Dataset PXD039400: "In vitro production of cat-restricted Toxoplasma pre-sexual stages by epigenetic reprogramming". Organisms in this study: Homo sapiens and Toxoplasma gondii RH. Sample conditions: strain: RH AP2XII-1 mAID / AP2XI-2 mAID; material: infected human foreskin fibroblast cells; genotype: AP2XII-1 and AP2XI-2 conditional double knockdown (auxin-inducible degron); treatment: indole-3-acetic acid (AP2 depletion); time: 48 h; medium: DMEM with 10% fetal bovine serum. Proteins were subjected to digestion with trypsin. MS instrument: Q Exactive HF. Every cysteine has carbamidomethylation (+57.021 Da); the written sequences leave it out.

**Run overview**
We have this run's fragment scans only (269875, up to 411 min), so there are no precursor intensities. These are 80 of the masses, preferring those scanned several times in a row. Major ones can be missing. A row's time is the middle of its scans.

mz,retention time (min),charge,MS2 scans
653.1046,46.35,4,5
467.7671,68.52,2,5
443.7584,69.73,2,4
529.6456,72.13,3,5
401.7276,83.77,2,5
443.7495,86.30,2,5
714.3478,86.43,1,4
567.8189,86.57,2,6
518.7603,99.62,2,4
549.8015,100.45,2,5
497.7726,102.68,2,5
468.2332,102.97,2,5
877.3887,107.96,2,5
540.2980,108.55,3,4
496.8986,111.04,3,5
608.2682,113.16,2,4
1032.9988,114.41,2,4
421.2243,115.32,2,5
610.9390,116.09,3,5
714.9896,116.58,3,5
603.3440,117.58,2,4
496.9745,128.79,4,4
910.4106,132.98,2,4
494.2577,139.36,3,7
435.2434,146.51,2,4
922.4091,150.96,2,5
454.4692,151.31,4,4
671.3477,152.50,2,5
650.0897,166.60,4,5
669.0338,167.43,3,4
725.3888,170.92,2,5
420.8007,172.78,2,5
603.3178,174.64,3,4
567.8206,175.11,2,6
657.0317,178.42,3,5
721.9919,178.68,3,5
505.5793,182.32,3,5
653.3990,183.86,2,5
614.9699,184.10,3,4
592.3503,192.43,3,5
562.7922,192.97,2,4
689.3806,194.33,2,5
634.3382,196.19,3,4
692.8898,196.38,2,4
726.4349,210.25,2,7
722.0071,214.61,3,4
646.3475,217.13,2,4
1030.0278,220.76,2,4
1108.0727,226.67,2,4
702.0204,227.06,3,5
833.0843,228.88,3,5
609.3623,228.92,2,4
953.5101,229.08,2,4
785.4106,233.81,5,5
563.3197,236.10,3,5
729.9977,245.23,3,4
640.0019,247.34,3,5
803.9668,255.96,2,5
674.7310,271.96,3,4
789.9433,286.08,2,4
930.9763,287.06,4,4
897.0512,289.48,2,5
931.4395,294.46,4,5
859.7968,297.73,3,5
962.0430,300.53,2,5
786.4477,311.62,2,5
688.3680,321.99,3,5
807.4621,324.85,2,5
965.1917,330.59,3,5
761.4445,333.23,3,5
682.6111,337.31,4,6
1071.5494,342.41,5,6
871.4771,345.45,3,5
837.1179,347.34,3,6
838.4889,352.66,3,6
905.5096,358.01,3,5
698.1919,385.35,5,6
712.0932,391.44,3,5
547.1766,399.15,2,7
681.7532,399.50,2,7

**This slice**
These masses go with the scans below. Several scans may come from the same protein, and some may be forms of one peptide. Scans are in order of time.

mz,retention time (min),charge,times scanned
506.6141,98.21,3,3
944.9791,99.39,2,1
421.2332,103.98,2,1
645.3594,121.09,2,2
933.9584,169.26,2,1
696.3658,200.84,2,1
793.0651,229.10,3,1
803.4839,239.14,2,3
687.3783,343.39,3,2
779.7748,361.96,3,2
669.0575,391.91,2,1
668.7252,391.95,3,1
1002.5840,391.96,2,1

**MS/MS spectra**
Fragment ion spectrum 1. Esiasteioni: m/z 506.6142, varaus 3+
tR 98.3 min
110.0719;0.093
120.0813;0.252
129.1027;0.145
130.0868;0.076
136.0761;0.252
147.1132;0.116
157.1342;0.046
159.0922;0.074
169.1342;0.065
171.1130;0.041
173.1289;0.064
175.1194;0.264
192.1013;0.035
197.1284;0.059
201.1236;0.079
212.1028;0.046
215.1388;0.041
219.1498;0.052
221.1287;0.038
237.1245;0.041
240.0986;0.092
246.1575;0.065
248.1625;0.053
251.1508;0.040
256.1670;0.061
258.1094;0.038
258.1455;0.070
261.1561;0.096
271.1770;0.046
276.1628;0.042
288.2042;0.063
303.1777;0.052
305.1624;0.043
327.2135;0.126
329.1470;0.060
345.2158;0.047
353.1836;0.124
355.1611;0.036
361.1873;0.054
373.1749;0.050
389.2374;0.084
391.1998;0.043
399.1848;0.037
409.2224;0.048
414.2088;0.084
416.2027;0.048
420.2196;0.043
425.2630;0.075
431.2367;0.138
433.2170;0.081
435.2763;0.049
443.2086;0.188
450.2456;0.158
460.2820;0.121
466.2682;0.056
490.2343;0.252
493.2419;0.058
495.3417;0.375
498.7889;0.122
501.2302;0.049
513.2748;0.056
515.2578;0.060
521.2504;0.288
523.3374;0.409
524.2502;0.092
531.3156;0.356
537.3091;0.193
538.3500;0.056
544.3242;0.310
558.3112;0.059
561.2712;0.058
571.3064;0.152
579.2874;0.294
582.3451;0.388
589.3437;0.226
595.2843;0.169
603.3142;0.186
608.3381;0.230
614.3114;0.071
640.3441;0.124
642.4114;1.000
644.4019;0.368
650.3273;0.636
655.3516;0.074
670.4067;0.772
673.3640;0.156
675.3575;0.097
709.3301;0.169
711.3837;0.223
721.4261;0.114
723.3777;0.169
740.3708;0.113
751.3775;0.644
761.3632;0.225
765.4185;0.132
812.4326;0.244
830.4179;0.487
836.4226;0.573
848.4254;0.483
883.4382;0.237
Marked peaks: 120.0813 imm(F) | 171.1130 b2 | 175.1194 y1 | 305.1624 y2-17 | 327.2135 b3 | 329.1470 AEQ internal | 416.2027 y7-17^2 | 433.2170 y3-17 | 450.2456 y3 | 495.3417 a5 | 523.3374 b5 | 561.2712 y4-18 | 579.2874 y4 | 642.4114 a6 | 650.3273 y5 | 670.4067 b6 | 751.3775 y6 | 830.4179 y7-18 | 848.4254 y7
Top candidate: LGRPVFPTAEQFR - 0.99
Protein: Alpha-L-iduronidase (IDUA, P35475, Homo sapiens)

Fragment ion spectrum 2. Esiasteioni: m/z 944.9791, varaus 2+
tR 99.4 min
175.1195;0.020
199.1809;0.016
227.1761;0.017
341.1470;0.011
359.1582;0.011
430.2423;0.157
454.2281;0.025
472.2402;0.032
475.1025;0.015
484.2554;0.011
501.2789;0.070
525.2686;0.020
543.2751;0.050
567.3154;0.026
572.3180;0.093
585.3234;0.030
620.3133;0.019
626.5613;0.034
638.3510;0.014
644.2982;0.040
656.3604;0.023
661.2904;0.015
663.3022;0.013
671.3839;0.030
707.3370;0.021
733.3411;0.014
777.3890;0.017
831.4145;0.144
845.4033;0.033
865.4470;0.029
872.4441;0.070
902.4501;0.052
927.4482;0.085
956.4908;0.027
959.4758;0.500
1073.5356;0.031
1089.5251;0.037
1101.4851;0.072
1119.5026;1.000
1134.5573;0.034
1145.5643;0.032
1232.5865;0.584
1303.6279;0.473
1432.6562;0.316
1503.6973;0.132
Marked peaks: 175.1195 y1 | 199.1809 a2 | 227.1761 b2 | 359.1582 ASAE internal | 430.2423 y4 | 484.2554 y5-17 | 501.2789 y5 | 567.3154 b6-18 | 572.3180 y6 | 585.3234 b6 | 638.3510 b7-18 | 656.3604 b7 | 671.3839 y7 | 831.4145 y8 | 902.4501 y9 | 959.4758 y10 | 1101.4851 y11-18 | 1119.5026 y11 | 1232.5865 y12 | 1303.6279 y13 | 1432.6562 y14 | 1503.6973 y15
Top candidate: LLASAEALCGACVAAPASR via the M+1 peak - 0.99
Protein: HEAT repeat-containing protein 1 (TGRH88_050540, A0A7J6JY25, Toxoplasma gondii)

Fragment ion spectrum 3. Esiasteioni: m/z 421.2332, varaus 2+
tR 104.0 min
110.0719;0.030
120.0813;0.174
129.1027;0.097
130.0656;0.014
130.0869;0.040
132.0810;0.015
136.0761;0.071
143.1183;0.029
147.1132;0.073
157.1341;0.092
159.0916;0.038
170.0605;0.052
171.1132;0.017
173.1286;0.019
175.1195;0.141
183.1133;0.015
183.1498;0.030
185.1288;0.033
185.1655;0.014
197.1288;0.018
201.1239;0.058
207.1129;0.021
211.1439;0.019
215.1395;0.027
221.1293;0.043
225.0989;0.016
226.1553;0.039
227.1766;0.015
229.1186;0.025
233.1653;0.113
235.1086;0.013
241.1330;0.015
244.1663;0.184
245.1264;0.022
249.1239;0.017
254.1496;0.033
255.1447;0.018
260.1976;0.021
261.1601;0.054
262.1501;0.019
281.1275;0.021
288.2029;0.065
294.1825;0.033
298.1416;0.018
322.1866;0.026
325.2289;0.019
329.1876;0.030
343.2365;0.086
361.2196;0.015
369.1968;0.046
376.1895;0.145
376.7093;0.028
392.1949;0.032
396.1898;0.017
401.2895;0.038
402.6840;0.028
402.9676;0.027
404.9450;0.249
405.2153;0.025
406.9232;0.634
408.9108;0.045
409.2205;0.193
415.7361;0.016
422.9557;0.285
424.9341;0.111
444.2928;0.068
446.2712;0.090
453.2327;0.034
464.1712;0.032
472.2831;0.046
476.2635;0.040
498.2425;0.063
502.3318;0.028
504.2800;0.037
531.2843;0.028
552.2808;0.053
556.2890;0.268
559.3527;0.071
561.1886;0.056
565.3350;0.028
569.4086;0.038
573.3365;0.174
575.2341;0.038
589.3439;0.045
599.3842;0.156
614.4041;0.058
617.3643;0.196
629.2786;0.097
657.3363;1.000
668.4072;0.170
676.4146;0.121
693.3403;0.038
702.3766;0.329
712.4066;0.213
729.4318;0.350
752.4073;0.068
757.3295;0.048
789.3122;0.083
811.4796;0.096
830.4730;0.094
Marked peaks: 120.0813 imm(F) | 157.1341 a2 | 175.1195 y1 | 185.1288 b2 | 245.1264 y2-17 | 262.1501 y2 | 376.7093 y6-18^2 | 392.1949 y3-17 | 396.1898 TFF internal | 409.2205 y3 | 556.2890 y4 | 657.3363 y5 | 752.4073 y6-18
Top candidate: ALTFFSR - 0.98
Protein: HEAT repeat-containing protein 1 (TGRH88_050540, A0A7J6JY25, Toxoplasma gondii)
Probable co-eluting peptide: WVFKEEGVLR/3 at m/z 421.57, with 288.2029 y2 | 444.2928 y4 | 573.3365 y5 | 702.3766 y6 | 830.4730 y7

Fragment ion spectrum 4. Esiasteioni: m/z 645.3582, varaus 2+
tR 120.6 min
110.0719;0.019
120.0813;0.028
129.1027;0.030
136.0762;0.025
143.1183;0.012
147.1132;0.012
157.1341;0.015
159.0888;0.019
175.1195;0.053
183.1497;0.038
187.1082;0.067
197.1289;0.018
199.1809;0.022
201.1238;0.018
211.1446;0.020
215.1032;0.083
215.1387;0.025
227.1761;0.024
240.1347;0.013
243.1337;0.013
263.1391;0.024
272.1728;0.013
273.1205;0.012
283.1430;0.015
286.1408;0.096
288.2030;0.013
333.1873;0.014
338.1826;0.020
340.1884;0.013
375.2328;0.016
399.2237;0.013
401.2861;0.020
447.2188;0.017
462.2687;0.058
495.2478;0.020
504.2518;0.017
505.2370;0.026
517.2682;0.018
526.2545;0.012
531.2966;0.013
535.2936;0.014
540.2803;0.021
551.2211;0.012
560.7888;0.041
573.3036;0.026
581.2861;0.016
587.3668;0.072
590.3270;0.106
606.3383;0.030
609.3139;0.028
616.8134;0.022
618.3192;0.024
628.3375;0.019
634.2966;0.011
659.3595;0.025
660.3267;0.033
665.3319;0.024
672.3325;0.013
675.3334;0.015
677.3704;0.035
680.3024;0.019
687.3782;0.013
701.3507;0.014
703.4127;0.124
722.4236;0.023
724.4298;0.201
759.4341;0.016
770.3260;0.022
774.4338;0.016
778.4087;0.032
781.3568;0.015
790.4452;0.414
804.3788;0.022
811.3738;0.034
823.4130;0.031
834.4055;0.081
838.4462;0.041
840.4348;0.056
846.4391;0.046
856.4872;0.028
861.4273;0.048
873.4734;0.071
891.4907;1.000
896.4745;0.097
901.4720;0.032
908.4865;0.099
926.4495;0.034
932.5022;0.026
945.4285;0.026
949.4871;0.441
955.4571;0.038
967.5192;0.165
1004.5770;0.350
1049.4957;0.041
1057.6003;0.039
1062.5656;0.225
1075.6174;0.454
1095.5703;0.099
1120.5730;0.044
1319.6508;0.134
Marked peaks: 175.1195 y1 | 187.1082 a2 | 197.1289 LT-18 internal | 201.1238 SL internal | 215.1032 b2 | 215.1387 LT internal | 286.1408 b3 | 375.2328 y3 | 399.2237 b4 | 462.2687 y4 | 573.3036 y5-17 | 590.3270 y5 | 703.4127 y6 | 790.4452 y7 | 873.4734 y8-18 | 891.4907 y8 | 1004.5770 y9 | 1057.6003 y10-18 | 1075.6174 y10
Top candidate: DVALTSLQSLSR - 0.99
Protein: HEAT repeat-containing protein 1 (TGRH88_050540, A0A7J6JY25, Toxoplasma gondii)

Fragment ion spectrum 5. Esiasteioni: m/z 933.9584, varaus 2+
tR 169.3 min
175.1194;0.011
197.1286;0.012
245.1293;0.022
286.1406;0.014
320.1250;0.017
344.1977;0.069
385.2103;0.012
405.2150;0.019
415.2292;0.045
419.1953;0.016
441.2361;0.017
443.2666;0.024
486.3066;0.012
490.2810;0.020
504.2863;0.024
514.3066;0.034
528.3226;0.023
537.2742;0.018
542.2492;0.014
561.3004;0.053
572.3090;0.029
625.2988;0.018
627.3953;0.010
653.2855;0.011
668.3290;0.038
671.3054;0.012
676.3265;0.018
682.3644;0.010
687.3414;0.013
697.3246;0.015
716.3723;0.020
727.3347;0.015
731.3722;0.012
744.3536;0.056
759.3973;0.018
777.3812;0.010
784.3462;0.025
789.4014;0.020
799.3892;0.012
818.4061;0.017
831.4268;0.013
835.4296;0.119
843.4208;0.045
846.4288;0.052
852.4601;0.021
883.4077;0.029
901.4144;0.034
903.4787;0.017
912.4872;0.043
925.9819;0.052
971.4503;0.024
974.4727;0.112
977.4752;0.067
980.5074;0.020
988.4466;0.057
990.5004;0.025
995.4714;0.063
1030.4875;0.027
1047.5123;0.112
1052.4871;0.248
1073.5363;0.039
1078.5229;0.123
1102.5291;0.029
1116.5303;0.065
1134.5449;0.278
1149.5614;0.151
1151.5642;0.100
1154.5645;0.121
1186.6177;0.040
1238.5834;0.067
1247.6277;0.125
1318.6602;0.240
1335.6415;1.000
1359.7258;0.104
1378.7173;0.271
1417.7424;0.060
Marked peaks: 175.1194 y1 | 286.1406 DGL internal | 320.1250 FDG internal | 419.1953 b4 | 625.2988 y5 | 668.3290 y12^2 | 716.3723 b7 | 818.4061 y7-17 | 835.4296 y7 | 977.4752 y8-18 | 995.4714 y8 | 1052.4871 y9 | 1134.5449 y10-17 | 1151.5642 y10 | 1238.5834 y11 | 1335.6415 y12
Top candidate: VFDGLPSVGCPLYSAER - 0.99
Protein: HEAT repeat-containing protein 1 (TGRH88_050540, A0A7J6JY25, Toxoplasma gondii)

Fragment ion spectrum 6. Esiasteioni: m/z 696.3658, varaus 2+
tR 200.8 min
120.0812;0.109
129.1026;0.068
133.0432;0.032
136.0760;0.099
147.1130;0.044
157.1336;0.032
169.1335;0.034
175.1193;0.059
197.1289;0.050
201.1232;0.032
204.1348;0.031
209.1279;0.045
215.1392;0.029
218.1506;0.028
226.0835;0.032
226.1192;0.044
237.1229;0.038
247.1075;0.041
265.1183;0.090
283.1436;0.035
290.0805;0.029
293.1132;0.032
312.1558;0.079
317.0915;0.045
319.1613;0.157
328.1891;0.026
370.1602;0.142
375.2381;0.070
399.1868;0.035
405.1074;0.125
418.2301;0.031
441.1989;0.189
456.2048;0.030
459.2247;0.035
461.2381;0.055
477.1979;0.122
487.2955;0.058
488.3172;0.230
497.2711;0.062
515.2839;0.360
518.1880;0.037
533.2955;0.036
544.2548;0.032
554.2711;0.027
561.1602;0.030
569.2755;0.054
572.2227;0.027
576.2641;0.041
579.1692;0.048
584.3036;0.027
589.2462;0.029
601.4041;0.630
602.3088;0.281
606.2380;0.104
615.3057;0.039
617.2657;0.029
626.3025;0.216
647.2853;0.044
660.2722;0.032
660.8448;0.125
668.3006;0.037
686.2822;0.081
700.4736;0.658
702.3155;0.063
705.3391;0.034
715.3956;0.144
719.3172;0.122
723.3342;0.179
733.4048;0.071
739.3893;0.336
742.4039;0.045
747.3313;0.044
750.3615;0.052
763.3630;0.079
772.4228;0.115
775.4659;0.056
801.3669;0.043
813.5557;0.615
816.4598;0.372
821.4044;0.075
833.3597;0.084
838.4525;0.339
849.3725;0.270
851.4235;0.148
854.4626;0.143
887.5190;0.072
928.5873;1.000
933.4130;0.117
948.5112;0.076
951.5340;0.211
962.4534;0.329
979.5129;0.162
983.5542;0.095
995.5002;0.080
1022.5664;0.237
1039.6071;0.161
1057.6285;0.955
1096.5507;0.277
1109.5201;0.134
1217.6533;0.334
Marked peaks: 133.0432 imm(C(cam)) | 175.1193 y1 | 317.0915 b3-18 | 328.1891 DLV internal | 375.2381 y3 | 405.1074 CED internal | 488.3172 y4 | 561.1602 b5-18 | 579.1692 b5 | 601.4041 y5 | 700.4736 y6 | 813.5557 y7 | 928.5873 y8 | 1039.6071 y9-18 | 1057.6285 y9 | 1217.6533 y10
Top candidate: SSCEDLVLLLSR - 0.99
Protein: HEAT repeat-containing protein 1 (TGRH88_050540, A0A7J6JY25, Toxoplasma gondii)

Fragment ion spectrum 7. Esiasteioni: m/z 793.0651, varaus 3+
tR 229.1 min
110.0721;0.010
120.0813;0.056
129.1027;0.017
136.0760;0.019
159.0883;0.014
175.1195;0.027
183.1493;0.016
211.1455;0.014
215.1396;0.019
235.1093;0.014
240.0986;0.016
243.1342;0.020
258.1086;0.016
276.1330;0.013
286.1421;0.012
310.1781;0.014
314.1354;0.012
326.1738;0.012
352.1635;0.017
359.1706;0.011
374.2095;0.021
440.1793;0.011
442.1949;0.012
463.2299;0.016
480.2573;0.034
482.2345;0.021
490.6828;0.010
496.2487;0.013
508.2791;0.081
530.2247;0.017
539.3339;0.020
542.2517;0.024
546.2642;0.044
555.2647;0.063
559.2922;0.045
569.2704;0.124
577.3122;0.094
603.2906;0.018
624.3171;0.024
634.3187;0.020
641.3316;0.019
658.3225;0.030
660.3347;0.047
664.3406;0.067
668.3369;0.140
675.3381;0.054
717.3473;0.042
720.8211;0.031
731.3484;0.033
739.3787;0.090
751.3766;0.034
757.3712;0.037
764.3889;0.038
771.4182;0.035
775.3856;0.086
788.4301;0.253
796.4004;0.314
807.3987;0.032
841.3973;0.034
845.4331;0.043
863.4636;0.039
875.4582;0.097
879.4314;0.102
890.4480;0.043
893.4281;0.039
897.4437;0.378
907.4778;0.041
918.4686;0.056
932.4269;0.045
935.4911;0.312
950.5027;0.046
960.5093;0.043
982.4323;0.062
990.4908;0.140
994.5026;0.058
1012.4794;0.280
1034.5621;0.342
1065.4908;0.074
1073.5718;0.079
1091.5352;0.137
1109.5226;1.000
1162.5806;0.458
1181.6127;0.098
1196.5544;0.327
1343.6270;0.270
Marked peaks: 120.0813 imm(F) | 136.0760 imm(Y) | 175.1195 y1 | 235.1093 FS internal | 276.1330 y5-18^2 | 286.1421 PST internal | 314.1354 PDT internal | 442.1949 PDTGA internal | 482.2345 y4 | 546.2642 y11-18^2 | 555.2647 y11^2 | 569.2704 y5 | 658.3225 b6-17 | 660.3347 PSTFNL internal | 668.3369 y6 | 675.3381 b6 | 739.3787 y7 | 771.4182 b7-17 | 788.4301 b7 | 796.4004 y8 | 879.4314 y9-18 | 897.4437 y9 | 918.4686 b8-17 | 935.4911 b8 | 1012.4794 y10 | 1034.5621 b9 | 1109.5226 y11 | 1181.6127 b10 | 1196.5544 y12 | 1343.6270 y13
Top candidate: KPSTFNLFVFSPDTGAVSGSYR - 0.99
Protein: Alpha-L-iduronidase (IDUA, P35475, Homo sapiens)

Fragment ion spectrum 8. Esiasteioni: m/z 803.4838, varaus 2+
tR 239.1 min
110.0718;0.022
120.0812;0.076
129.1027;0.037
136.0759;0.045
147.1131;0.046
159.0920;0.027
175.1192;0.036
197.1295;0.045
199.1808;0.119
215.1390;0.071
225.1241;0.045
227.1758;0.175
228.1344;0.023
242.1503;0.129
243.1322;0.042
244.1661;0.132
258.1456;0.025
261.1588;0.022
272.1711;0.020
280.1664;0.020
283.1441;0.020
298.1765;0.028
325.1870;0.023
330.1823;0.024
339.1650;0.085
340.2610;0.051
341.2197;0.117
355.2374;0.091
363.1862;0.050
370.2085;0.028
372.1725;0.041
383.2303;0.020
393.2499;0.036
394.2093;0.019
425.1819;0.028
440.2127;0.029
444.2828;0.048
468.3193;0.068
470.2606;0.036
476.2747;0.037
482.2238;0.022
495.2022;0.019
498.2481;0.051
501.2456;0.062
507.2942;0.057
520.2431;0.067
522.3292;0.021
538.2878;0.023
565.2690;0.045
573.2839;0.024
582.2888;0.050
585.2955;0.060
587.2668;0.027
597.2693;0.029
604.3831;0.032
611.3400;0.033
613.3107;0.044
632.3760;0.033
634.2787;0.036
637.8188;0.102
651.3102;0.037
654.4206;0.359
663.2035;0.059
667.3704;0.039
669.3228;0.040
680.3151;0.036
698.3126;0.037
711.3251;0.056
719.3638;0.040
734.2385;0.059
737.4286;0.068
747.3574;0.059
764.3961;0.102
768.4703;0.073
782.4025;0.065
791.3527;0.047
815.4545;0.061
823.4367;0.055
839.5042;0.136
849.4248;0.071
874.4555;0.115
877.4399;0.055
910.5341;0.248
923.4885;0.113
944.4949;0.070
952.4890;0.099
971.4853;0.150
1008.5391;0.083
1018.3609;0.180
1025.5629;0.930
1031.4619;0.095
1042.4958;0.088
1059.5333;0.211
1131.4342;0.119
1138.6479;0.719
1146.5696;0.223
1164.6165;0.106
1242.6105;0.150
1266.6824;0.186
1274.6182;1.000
Marked peaks: 129.1027 y1-18 | 147.1131 y1 | 199.1808 a2 | 227.1758 b2 | 244.1661 y2 | 280.1664 PLS-18 internal | 298.1765 PLS internal | 325.1870 NPL internal | 340.2610 b3 | 355.2374 LLQ internal | 444.2828 y4 | 468.3193 b4 | 470.2606 LQID internal | 654.4206 y6 | 768.4703 y7 | 839.5042 y8 | 910.5341 y9 | 1008.5391 y10-17 | 1025.5629 y10 | 1138.6479 y11
Top candidate: LLLQIDAANPLSLPK - 0.99
Protein: HEAT repeat-containing protein 1 (TGRH88_050540, A0A7J6JY25, Toxoplasma gondii)

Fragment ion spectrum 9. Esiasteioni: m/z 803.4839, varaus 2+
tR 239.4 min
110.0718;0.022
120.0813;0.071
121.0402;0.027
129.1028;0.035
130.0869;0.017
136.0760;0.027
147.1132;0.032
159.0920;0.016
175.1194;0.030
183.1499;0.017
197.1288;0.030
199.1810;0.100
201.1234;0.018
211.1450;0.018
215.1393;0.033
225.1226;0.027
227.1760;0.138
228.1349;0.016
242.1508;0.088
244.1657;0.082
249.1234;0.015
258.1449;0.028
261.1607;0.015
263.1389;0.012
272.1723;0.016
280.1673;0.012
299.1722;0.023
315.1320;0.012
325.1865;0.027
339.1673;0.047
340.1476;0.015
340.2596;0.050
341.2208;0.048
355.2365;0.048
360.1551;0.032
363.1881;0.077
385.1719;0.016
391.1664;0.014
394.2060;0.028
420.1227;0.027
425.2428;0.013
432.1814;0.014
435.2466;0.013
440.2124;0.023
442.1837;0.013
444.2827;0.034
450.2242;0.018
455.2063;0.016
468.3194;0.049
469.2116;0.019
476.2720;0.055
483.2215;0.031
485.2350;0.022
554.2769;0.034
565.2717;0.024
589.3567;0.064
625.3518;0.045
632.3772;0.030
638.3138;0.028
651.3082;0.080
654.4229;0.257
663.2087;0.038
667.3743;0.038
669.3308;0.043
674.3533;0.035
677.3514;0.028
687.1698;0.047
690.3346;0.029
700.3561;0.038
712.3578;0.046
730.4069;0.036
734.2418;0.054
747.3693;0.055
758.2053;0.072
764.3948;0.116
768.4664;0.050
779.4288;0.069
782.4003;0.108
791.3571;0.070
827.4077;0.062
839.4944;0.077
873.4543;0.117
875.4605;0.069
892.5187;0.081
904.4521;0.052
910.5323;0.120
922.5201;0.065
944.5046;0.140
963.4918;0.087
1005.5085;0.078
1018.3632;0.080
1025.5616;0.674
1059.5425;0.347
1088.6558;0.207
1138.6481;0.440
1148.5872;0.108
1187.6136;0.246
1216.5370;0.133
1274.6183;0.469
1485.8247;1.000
Same precursor as scan 8 and at about the same time. The peaks in common include that scan's y2, y4, y6, y7, y8, y9, y10 and y11.
Marked peaks: 129.1028 y1-18 | 130.0869 y1-17 | 147.1132 y1 | 199.1810 a2 | 227.1760 b2 | 244.1657 y2 | 325.1865 NPL internal | 340.2596 b3 | 355.2365 LLQ internal | 444.2827 y4 | 468.3194 b4 | 654.4229 y6 | 768.4664 y7 | 839.4944 y8 | 892.5187 y9-18 | 910.5323 y9 | 1025.5616 y10 | 1138.6481 y11
Top candidate: LLLQIDAANPLSLPK - 0.99
Protein: HEAT repeat-containing protein 1 (TGRH88_050540, A0A7J6JY25, Toxoplasma gondii)

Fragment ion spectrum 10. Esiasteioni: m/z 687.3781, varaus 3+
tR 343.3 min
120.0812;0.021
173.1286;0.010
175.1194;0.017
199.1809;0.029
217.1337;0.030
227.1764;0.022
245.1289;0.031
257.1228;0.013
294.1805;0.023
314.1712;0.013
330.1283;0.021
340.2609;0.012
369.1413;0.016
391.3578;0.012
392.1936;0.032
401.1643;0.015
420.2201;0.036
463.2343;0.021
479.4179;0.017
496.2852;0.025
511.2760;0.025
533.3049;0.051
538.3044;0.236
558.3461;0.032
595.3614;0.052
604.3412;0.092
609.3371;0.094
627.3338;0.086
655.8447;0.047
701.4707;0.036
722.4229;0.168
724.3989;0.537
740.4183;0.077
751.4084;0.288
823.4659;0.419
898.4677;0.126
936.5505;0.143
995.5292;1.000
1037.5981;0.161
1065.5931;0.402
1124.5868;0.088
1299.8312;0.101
Marked peaks: 120.0812 imm(F) | 175.1194 y1 | 217.1337 PF-28 internal | 245.1289 PF internal | 392.1936 PFF internal | 420.2201 y4 | 463.2343 PFFA internal | 496.2852 b4 | 533.3049 y5 | 595.3614 b5 | 604.3412 y6 | 724.3989 b6 | 751.4084 y7 | 823.4659 b7 | 936.5505 b8 | 995.5292 y9 | 1037.5981 a9 | 1065.5931 b9
Top candidate: REPLVEVLEPFFALSASR - 0.99
Protein: HEAT repeat-containing protein 1 (TGRH88_050540, A0A7J6JY25, Toxoplasma gondii)
Probable co-eluting peptide: ILLAEEAIQQEVIAPFFK/3 at m/z 687.05, with 227.1764 b2 | 294.1805 y2 | 340.2609 b3 | 538.3044 y4 | 609.3371 y5 | 722.4229 y6 | 740.4183 b7

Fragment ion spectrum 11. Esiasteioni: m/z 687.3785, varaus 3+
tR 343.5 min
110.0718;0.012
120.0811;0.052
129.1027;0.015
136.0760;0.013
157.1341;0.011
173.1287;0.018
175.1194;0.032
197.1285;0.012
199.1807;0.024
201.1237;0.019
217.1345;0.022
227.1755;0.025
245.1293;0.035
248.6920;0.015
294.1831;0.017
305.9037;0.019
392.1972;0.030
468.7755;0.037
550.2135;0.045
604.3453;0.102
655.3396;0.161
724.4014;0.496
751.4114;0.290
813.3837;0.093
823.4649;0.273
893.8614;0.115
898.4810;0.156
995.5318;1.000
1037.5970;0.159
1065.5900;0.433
The same precursor as scan 10 and at about the same time. The peaks in common include scan 10's b6, b7, b9, y1, y6, y7 and y9.
Marked peaks: 120.0811 imm(F) | 173.1287 LS-28 internal | 175.1194 y1 | 201.1237 LS internal | 217.1345 PF-28 internal | 245.1293 PF internal | 392.1972 PFF internal | 468.7755 b8^2 | 604.3453 y6 | 724.4014 b6 | 751.4114 y7 | 823.4649 b7 | 898.4810 y8 | 995.5318 y9 | 1037.5970 a9 | 1065.5900 b9
Top candidate: REPLVEVLEPFFALSASR - 0.90
Protein: HEAT repeat-containing protein 1 (TGRH88_050540, A0A7J6JY25, Toxoplasma gondii)

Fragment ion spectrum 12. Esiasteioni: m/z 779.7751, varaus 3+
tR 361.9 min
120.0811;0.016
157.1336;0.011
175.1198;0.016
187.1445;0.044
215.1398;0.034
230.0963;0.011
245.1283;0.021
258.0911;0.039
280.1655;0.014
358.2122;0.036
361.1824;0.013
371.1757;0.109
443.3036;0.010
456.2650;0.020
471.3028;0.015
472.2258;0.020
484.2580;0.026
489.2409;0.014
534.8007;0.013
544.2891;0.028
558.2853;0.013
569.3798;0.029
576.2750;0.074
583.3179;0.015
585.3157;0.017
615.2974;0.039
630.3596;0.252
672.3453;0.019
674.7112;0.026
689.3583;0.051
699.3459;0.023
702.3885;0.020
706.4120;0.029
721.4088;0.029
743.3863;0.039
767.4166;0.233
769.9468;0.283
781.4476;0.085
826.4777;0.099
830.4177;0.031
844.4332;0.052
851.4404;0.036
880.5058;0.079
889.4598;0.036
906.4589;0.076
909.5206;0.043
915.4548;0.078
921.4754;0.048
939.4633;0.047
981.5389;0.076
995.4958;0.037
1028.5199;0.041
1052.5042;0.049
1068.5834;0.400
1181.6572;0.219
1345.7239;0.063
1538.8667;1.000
Marked peaks: 120.0811 imm(F) | 175.1198 y1 | 187.1445 a2 | 215.1398 b2 | 230.0963 PC-28 internal | 245.1283 PF internal | 258.0911 PC internal | 358.2122 LPF internal | 371.1757 PCL internal | 472.2258 LTPC internal | 484.2580 PCLL internal | 534.8007 y10^2 | 630.3596 y6 | 674.7112 y18^3 | 721.4088 y13^2 | 767.4166 y7 | 769.9468 y14^2 | 826.4777 y15^2 | 880.5058 y8 | 981.5389 y9 | 1068.5834 y10 | 1181.6572 y11 | 1538.8667 y14
Top candidate: TLTPCLLPFLLSTLHPTSAVR - 0.99
Protein: HEAT repeat-containing protein 1 (TGRH88_050540, A0A7J6JY25, Toxoplasma gondii)

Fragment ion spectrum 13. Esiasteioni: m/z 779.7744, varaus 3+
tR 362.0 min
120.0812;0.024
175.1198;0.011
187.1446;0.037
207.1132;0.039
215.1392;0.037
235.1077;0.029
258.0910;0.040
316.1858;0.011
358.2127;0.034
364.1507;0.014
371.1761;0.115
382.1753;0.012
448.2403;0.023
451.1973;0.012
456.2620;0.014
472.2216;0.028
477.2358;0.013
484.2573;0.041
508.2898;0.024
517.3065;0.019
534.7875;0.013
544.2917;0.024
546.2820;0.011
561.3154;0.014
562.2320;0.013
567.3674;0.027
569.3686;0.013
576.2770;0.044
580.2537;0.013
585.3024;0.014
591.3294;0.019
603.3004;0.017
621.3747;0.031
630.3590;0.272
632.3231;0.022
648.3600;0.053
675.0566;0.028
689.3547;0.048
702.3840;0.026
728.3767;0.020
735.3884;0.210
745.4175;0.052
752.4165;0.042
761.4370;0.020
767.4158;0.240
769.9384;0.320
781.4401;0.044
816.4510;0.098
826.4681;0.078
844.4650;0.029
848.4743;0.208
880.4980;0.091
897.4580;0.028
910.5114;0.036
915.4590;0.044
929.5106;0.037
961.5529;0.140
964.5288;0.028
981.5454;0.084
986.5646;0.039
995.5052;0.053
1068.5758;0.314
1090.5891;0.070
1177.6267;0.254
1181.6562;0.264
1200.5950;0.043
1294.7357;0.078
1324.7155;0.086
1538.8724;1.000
Same precursor as scan 12 and at about the same time. The peaks in common include that scan's y8, y9, y10, y10^2, y11, y14, y14^2 and y15^2.
Marked peaks: 120.0812 imm(F) | 175.1198 y1 | 187.1446 a2 | 215.1392 b2 | 258.0910 PC internal | 316.1858 b3 | 358.2127 LPF internal | 371.1761 PCL internal | 472.2216 LTPC internal | 484.2573 PCLL internal | 534.7875 y10^2 | 591.3294 y11^2 | 630.3590 y6 | 728.3767 PCLLPF internal | 761.4370 y14-17^2 | 767.4158 y7 | 769.9384 y14^2 | 781.4401 b7-18 | 826.4681 y15^2 | 880.4980 y8 | 964.5288 y9-17 | 981.5454 y9 | 1068.5758 y10 | 1181.6562 y11 | 1294.7357 y12 | 1538.8724 y14
Top candidate: TLTPCLLPFLLSTLHPTSAVR - 0.99
Protein: HEAT repeat-containing protein 1 (TGRH88_050540, A0A7J6JY25, Toxoplasma gondii)
Probable co-eluting peptide: SFFSEIISSISDVK/2 at m/z 779.91, with 235.1077 b2 | 382.1753 b3 | 448.2403 y4 | 735.3884 y7 | 848.4743 y8 | 961.5529 y9 | 1090.5891 y10 | 1177.6267 y11

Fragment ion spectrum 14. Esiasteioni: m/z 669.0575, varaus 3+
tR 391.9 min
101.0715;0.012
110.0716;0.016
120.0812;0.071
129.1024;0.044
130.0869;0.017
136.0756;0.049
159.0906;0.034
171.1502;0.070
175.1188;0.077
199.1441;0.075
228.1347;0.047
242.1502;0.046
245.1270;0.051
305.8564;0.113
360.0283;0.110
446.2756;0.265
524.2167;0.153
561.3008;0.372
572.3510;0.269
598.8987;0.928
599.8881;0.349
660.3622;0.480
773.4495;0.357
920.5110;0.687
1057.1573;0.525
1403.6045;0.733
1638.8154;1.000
Marked peaks: 101.0715 imm(Q) | 120.0812 imm(F) | 171.1502 a2 | 175.1188 y1 | 199.1441 b2 | 446.2756 y4 | 561.3008 y5 | 660.3622 y6 | 773.4495 y7 | 920.5110 y8
Top candidate: VVLSSPFLLQFLVDTVAR via the M+1 peak - 0.90
Protein: HEAT repeat-containing protein 1 (TGRH88_050540, A0A7J6JY25, Toxoplasma gondii)

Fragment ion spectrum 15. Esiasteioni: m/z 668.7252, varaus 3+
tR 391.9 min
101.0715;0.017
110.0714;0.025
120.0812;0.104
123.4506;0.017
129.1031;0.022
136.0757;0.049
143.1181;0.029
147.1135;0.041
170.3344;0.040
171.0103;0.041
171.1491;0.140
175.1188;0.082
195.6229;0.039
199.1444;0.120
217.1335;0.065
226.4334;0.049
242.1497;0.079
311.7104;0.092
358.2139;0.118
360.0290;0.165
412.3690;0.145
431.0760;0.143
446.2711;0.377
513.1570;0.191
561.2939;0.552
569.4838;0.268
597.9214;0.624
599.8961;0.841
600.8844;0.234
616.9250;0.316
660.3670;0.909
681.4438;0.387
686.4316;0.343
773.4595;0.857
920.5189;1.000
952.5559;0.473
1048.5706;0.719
Marked peaks: 101.0715 imm(Q) | 120.0812 imm(F) | 171.1491 a2 | 175.1188 y1 | 199.1444 b2 | 242.1497 LQ internal | 358.2139 PFL internal | 446.2711 y4 | 561.2939 y5 | 660.3670 y6 | 773.4595 y7 | 920.5189 y8 | 1048.5706 y9
Top candidate: VVLSSPFLLQFLVDTVAR - 0.90
Protein: HEAT repeat-containing protein 1 (TGRH88_050540, A0A7J6JY25, Toxoplasma gondii)

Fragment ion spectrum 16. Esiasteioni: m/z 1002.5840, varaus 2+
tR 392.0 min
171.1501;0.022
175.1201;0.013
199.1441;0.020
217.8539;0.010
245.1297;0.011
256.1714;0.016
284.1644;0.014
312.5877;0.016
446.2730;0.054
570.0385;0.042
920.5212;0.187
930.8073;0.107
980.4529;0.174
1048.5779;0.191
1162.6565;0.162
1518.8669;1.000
Same neutral mass as scan 15, at another charge and at about the same time. Recurring here: that scan's b2, y1, y4, y8 and y9.
Marked peaks: 171.1501 a2 | 175.1201 y1 | 199.1441 b2 | 245.1297 PF internal | 446.2730 y4 | 920.5212 y8 | 1048.5779 y9 | 1518.8669 y13
Top candidate: VVLSSPFLLQFLVDTVAR - 0.90
Protein: HEAT repeat-containing protein 1 (TGRH88_050540, A0A7J6JY25, Toxoplasma gondii)

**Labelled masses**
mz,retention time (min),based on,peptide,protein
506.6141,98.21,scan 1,LGRPVFPTAEQFR,IDUA
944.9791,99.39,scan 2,LLASAEALCGACVAAPASR via the M+1 peak,HEAT repeat-containing protein 1 (A0A7J6JY25)
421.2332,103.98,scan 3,ALTFFSR,HEAT repeat-containing protein 1 (A0A7J6JY25)
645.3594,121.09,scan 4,DVALTSLQSLSR,HEAT repeat-containing protein 1 (A0A7J6JY25)
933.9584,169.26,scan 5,VFDGLPSVGCPLYSAER,HEAT repeat-containing protein 1 (A0A7J6JY25)
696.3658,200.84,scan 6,SSCEDLVLLLSR,HEAT repeat-containing protein 1 (A0A7J6JY25)
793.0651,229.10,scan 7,KPSTFNLFVFSPDTGAVSGSYR,IDUA
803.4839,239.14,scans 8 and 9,LLLQIDAANPLSLPK,HEAT repeat-containing protein 1 (A0A7J6JY25)
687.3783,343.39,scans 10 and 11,REPLVEVLEPFFALSASR,HEAT repeat-containing protein 1 (A0A7J6JY25)
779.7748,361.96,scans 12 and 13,TLTPCLLPFLLSTLHPTSAVR,HEAT repeat-containing protein 1 (A0A7J6JY25)
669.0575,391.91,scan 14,VVLSSPFLLQFLVDTVAR via the M+1 peak,HEAT repeat-containing protein 1 (A0A7J6JY25)
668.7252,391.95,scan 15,VVLSSPFLLQFLVDTVAR,HEAT repeat-containing protein 1 (A0A7J6JY25)
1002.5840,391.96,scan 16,VVLSSPFLLQFLVDTVAR,HEAT repeat-containing protein 1 (A0A7J6JY25)

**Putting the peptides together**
- Scans 1 and 7: 2 peptides of Alpha-L-iduronidase (IDUA, P35475, Homo sapiens). These scans cover residues 490-502 and 598-619 of its 653 residues.
- Scans 2, 3, 4, 5, 6, 8, 9, 10, 11, 12, 13, 14, 15 and 16: 9 peptides of HEAT repeat-containing protein 1 (TGRH88_050540, A0A7J6JY25, Toxoplasma gondii). These scans cover residues 55-84, 194-211, 281-301, 439-457, 542-563 and 581-609 of its 3738 residues.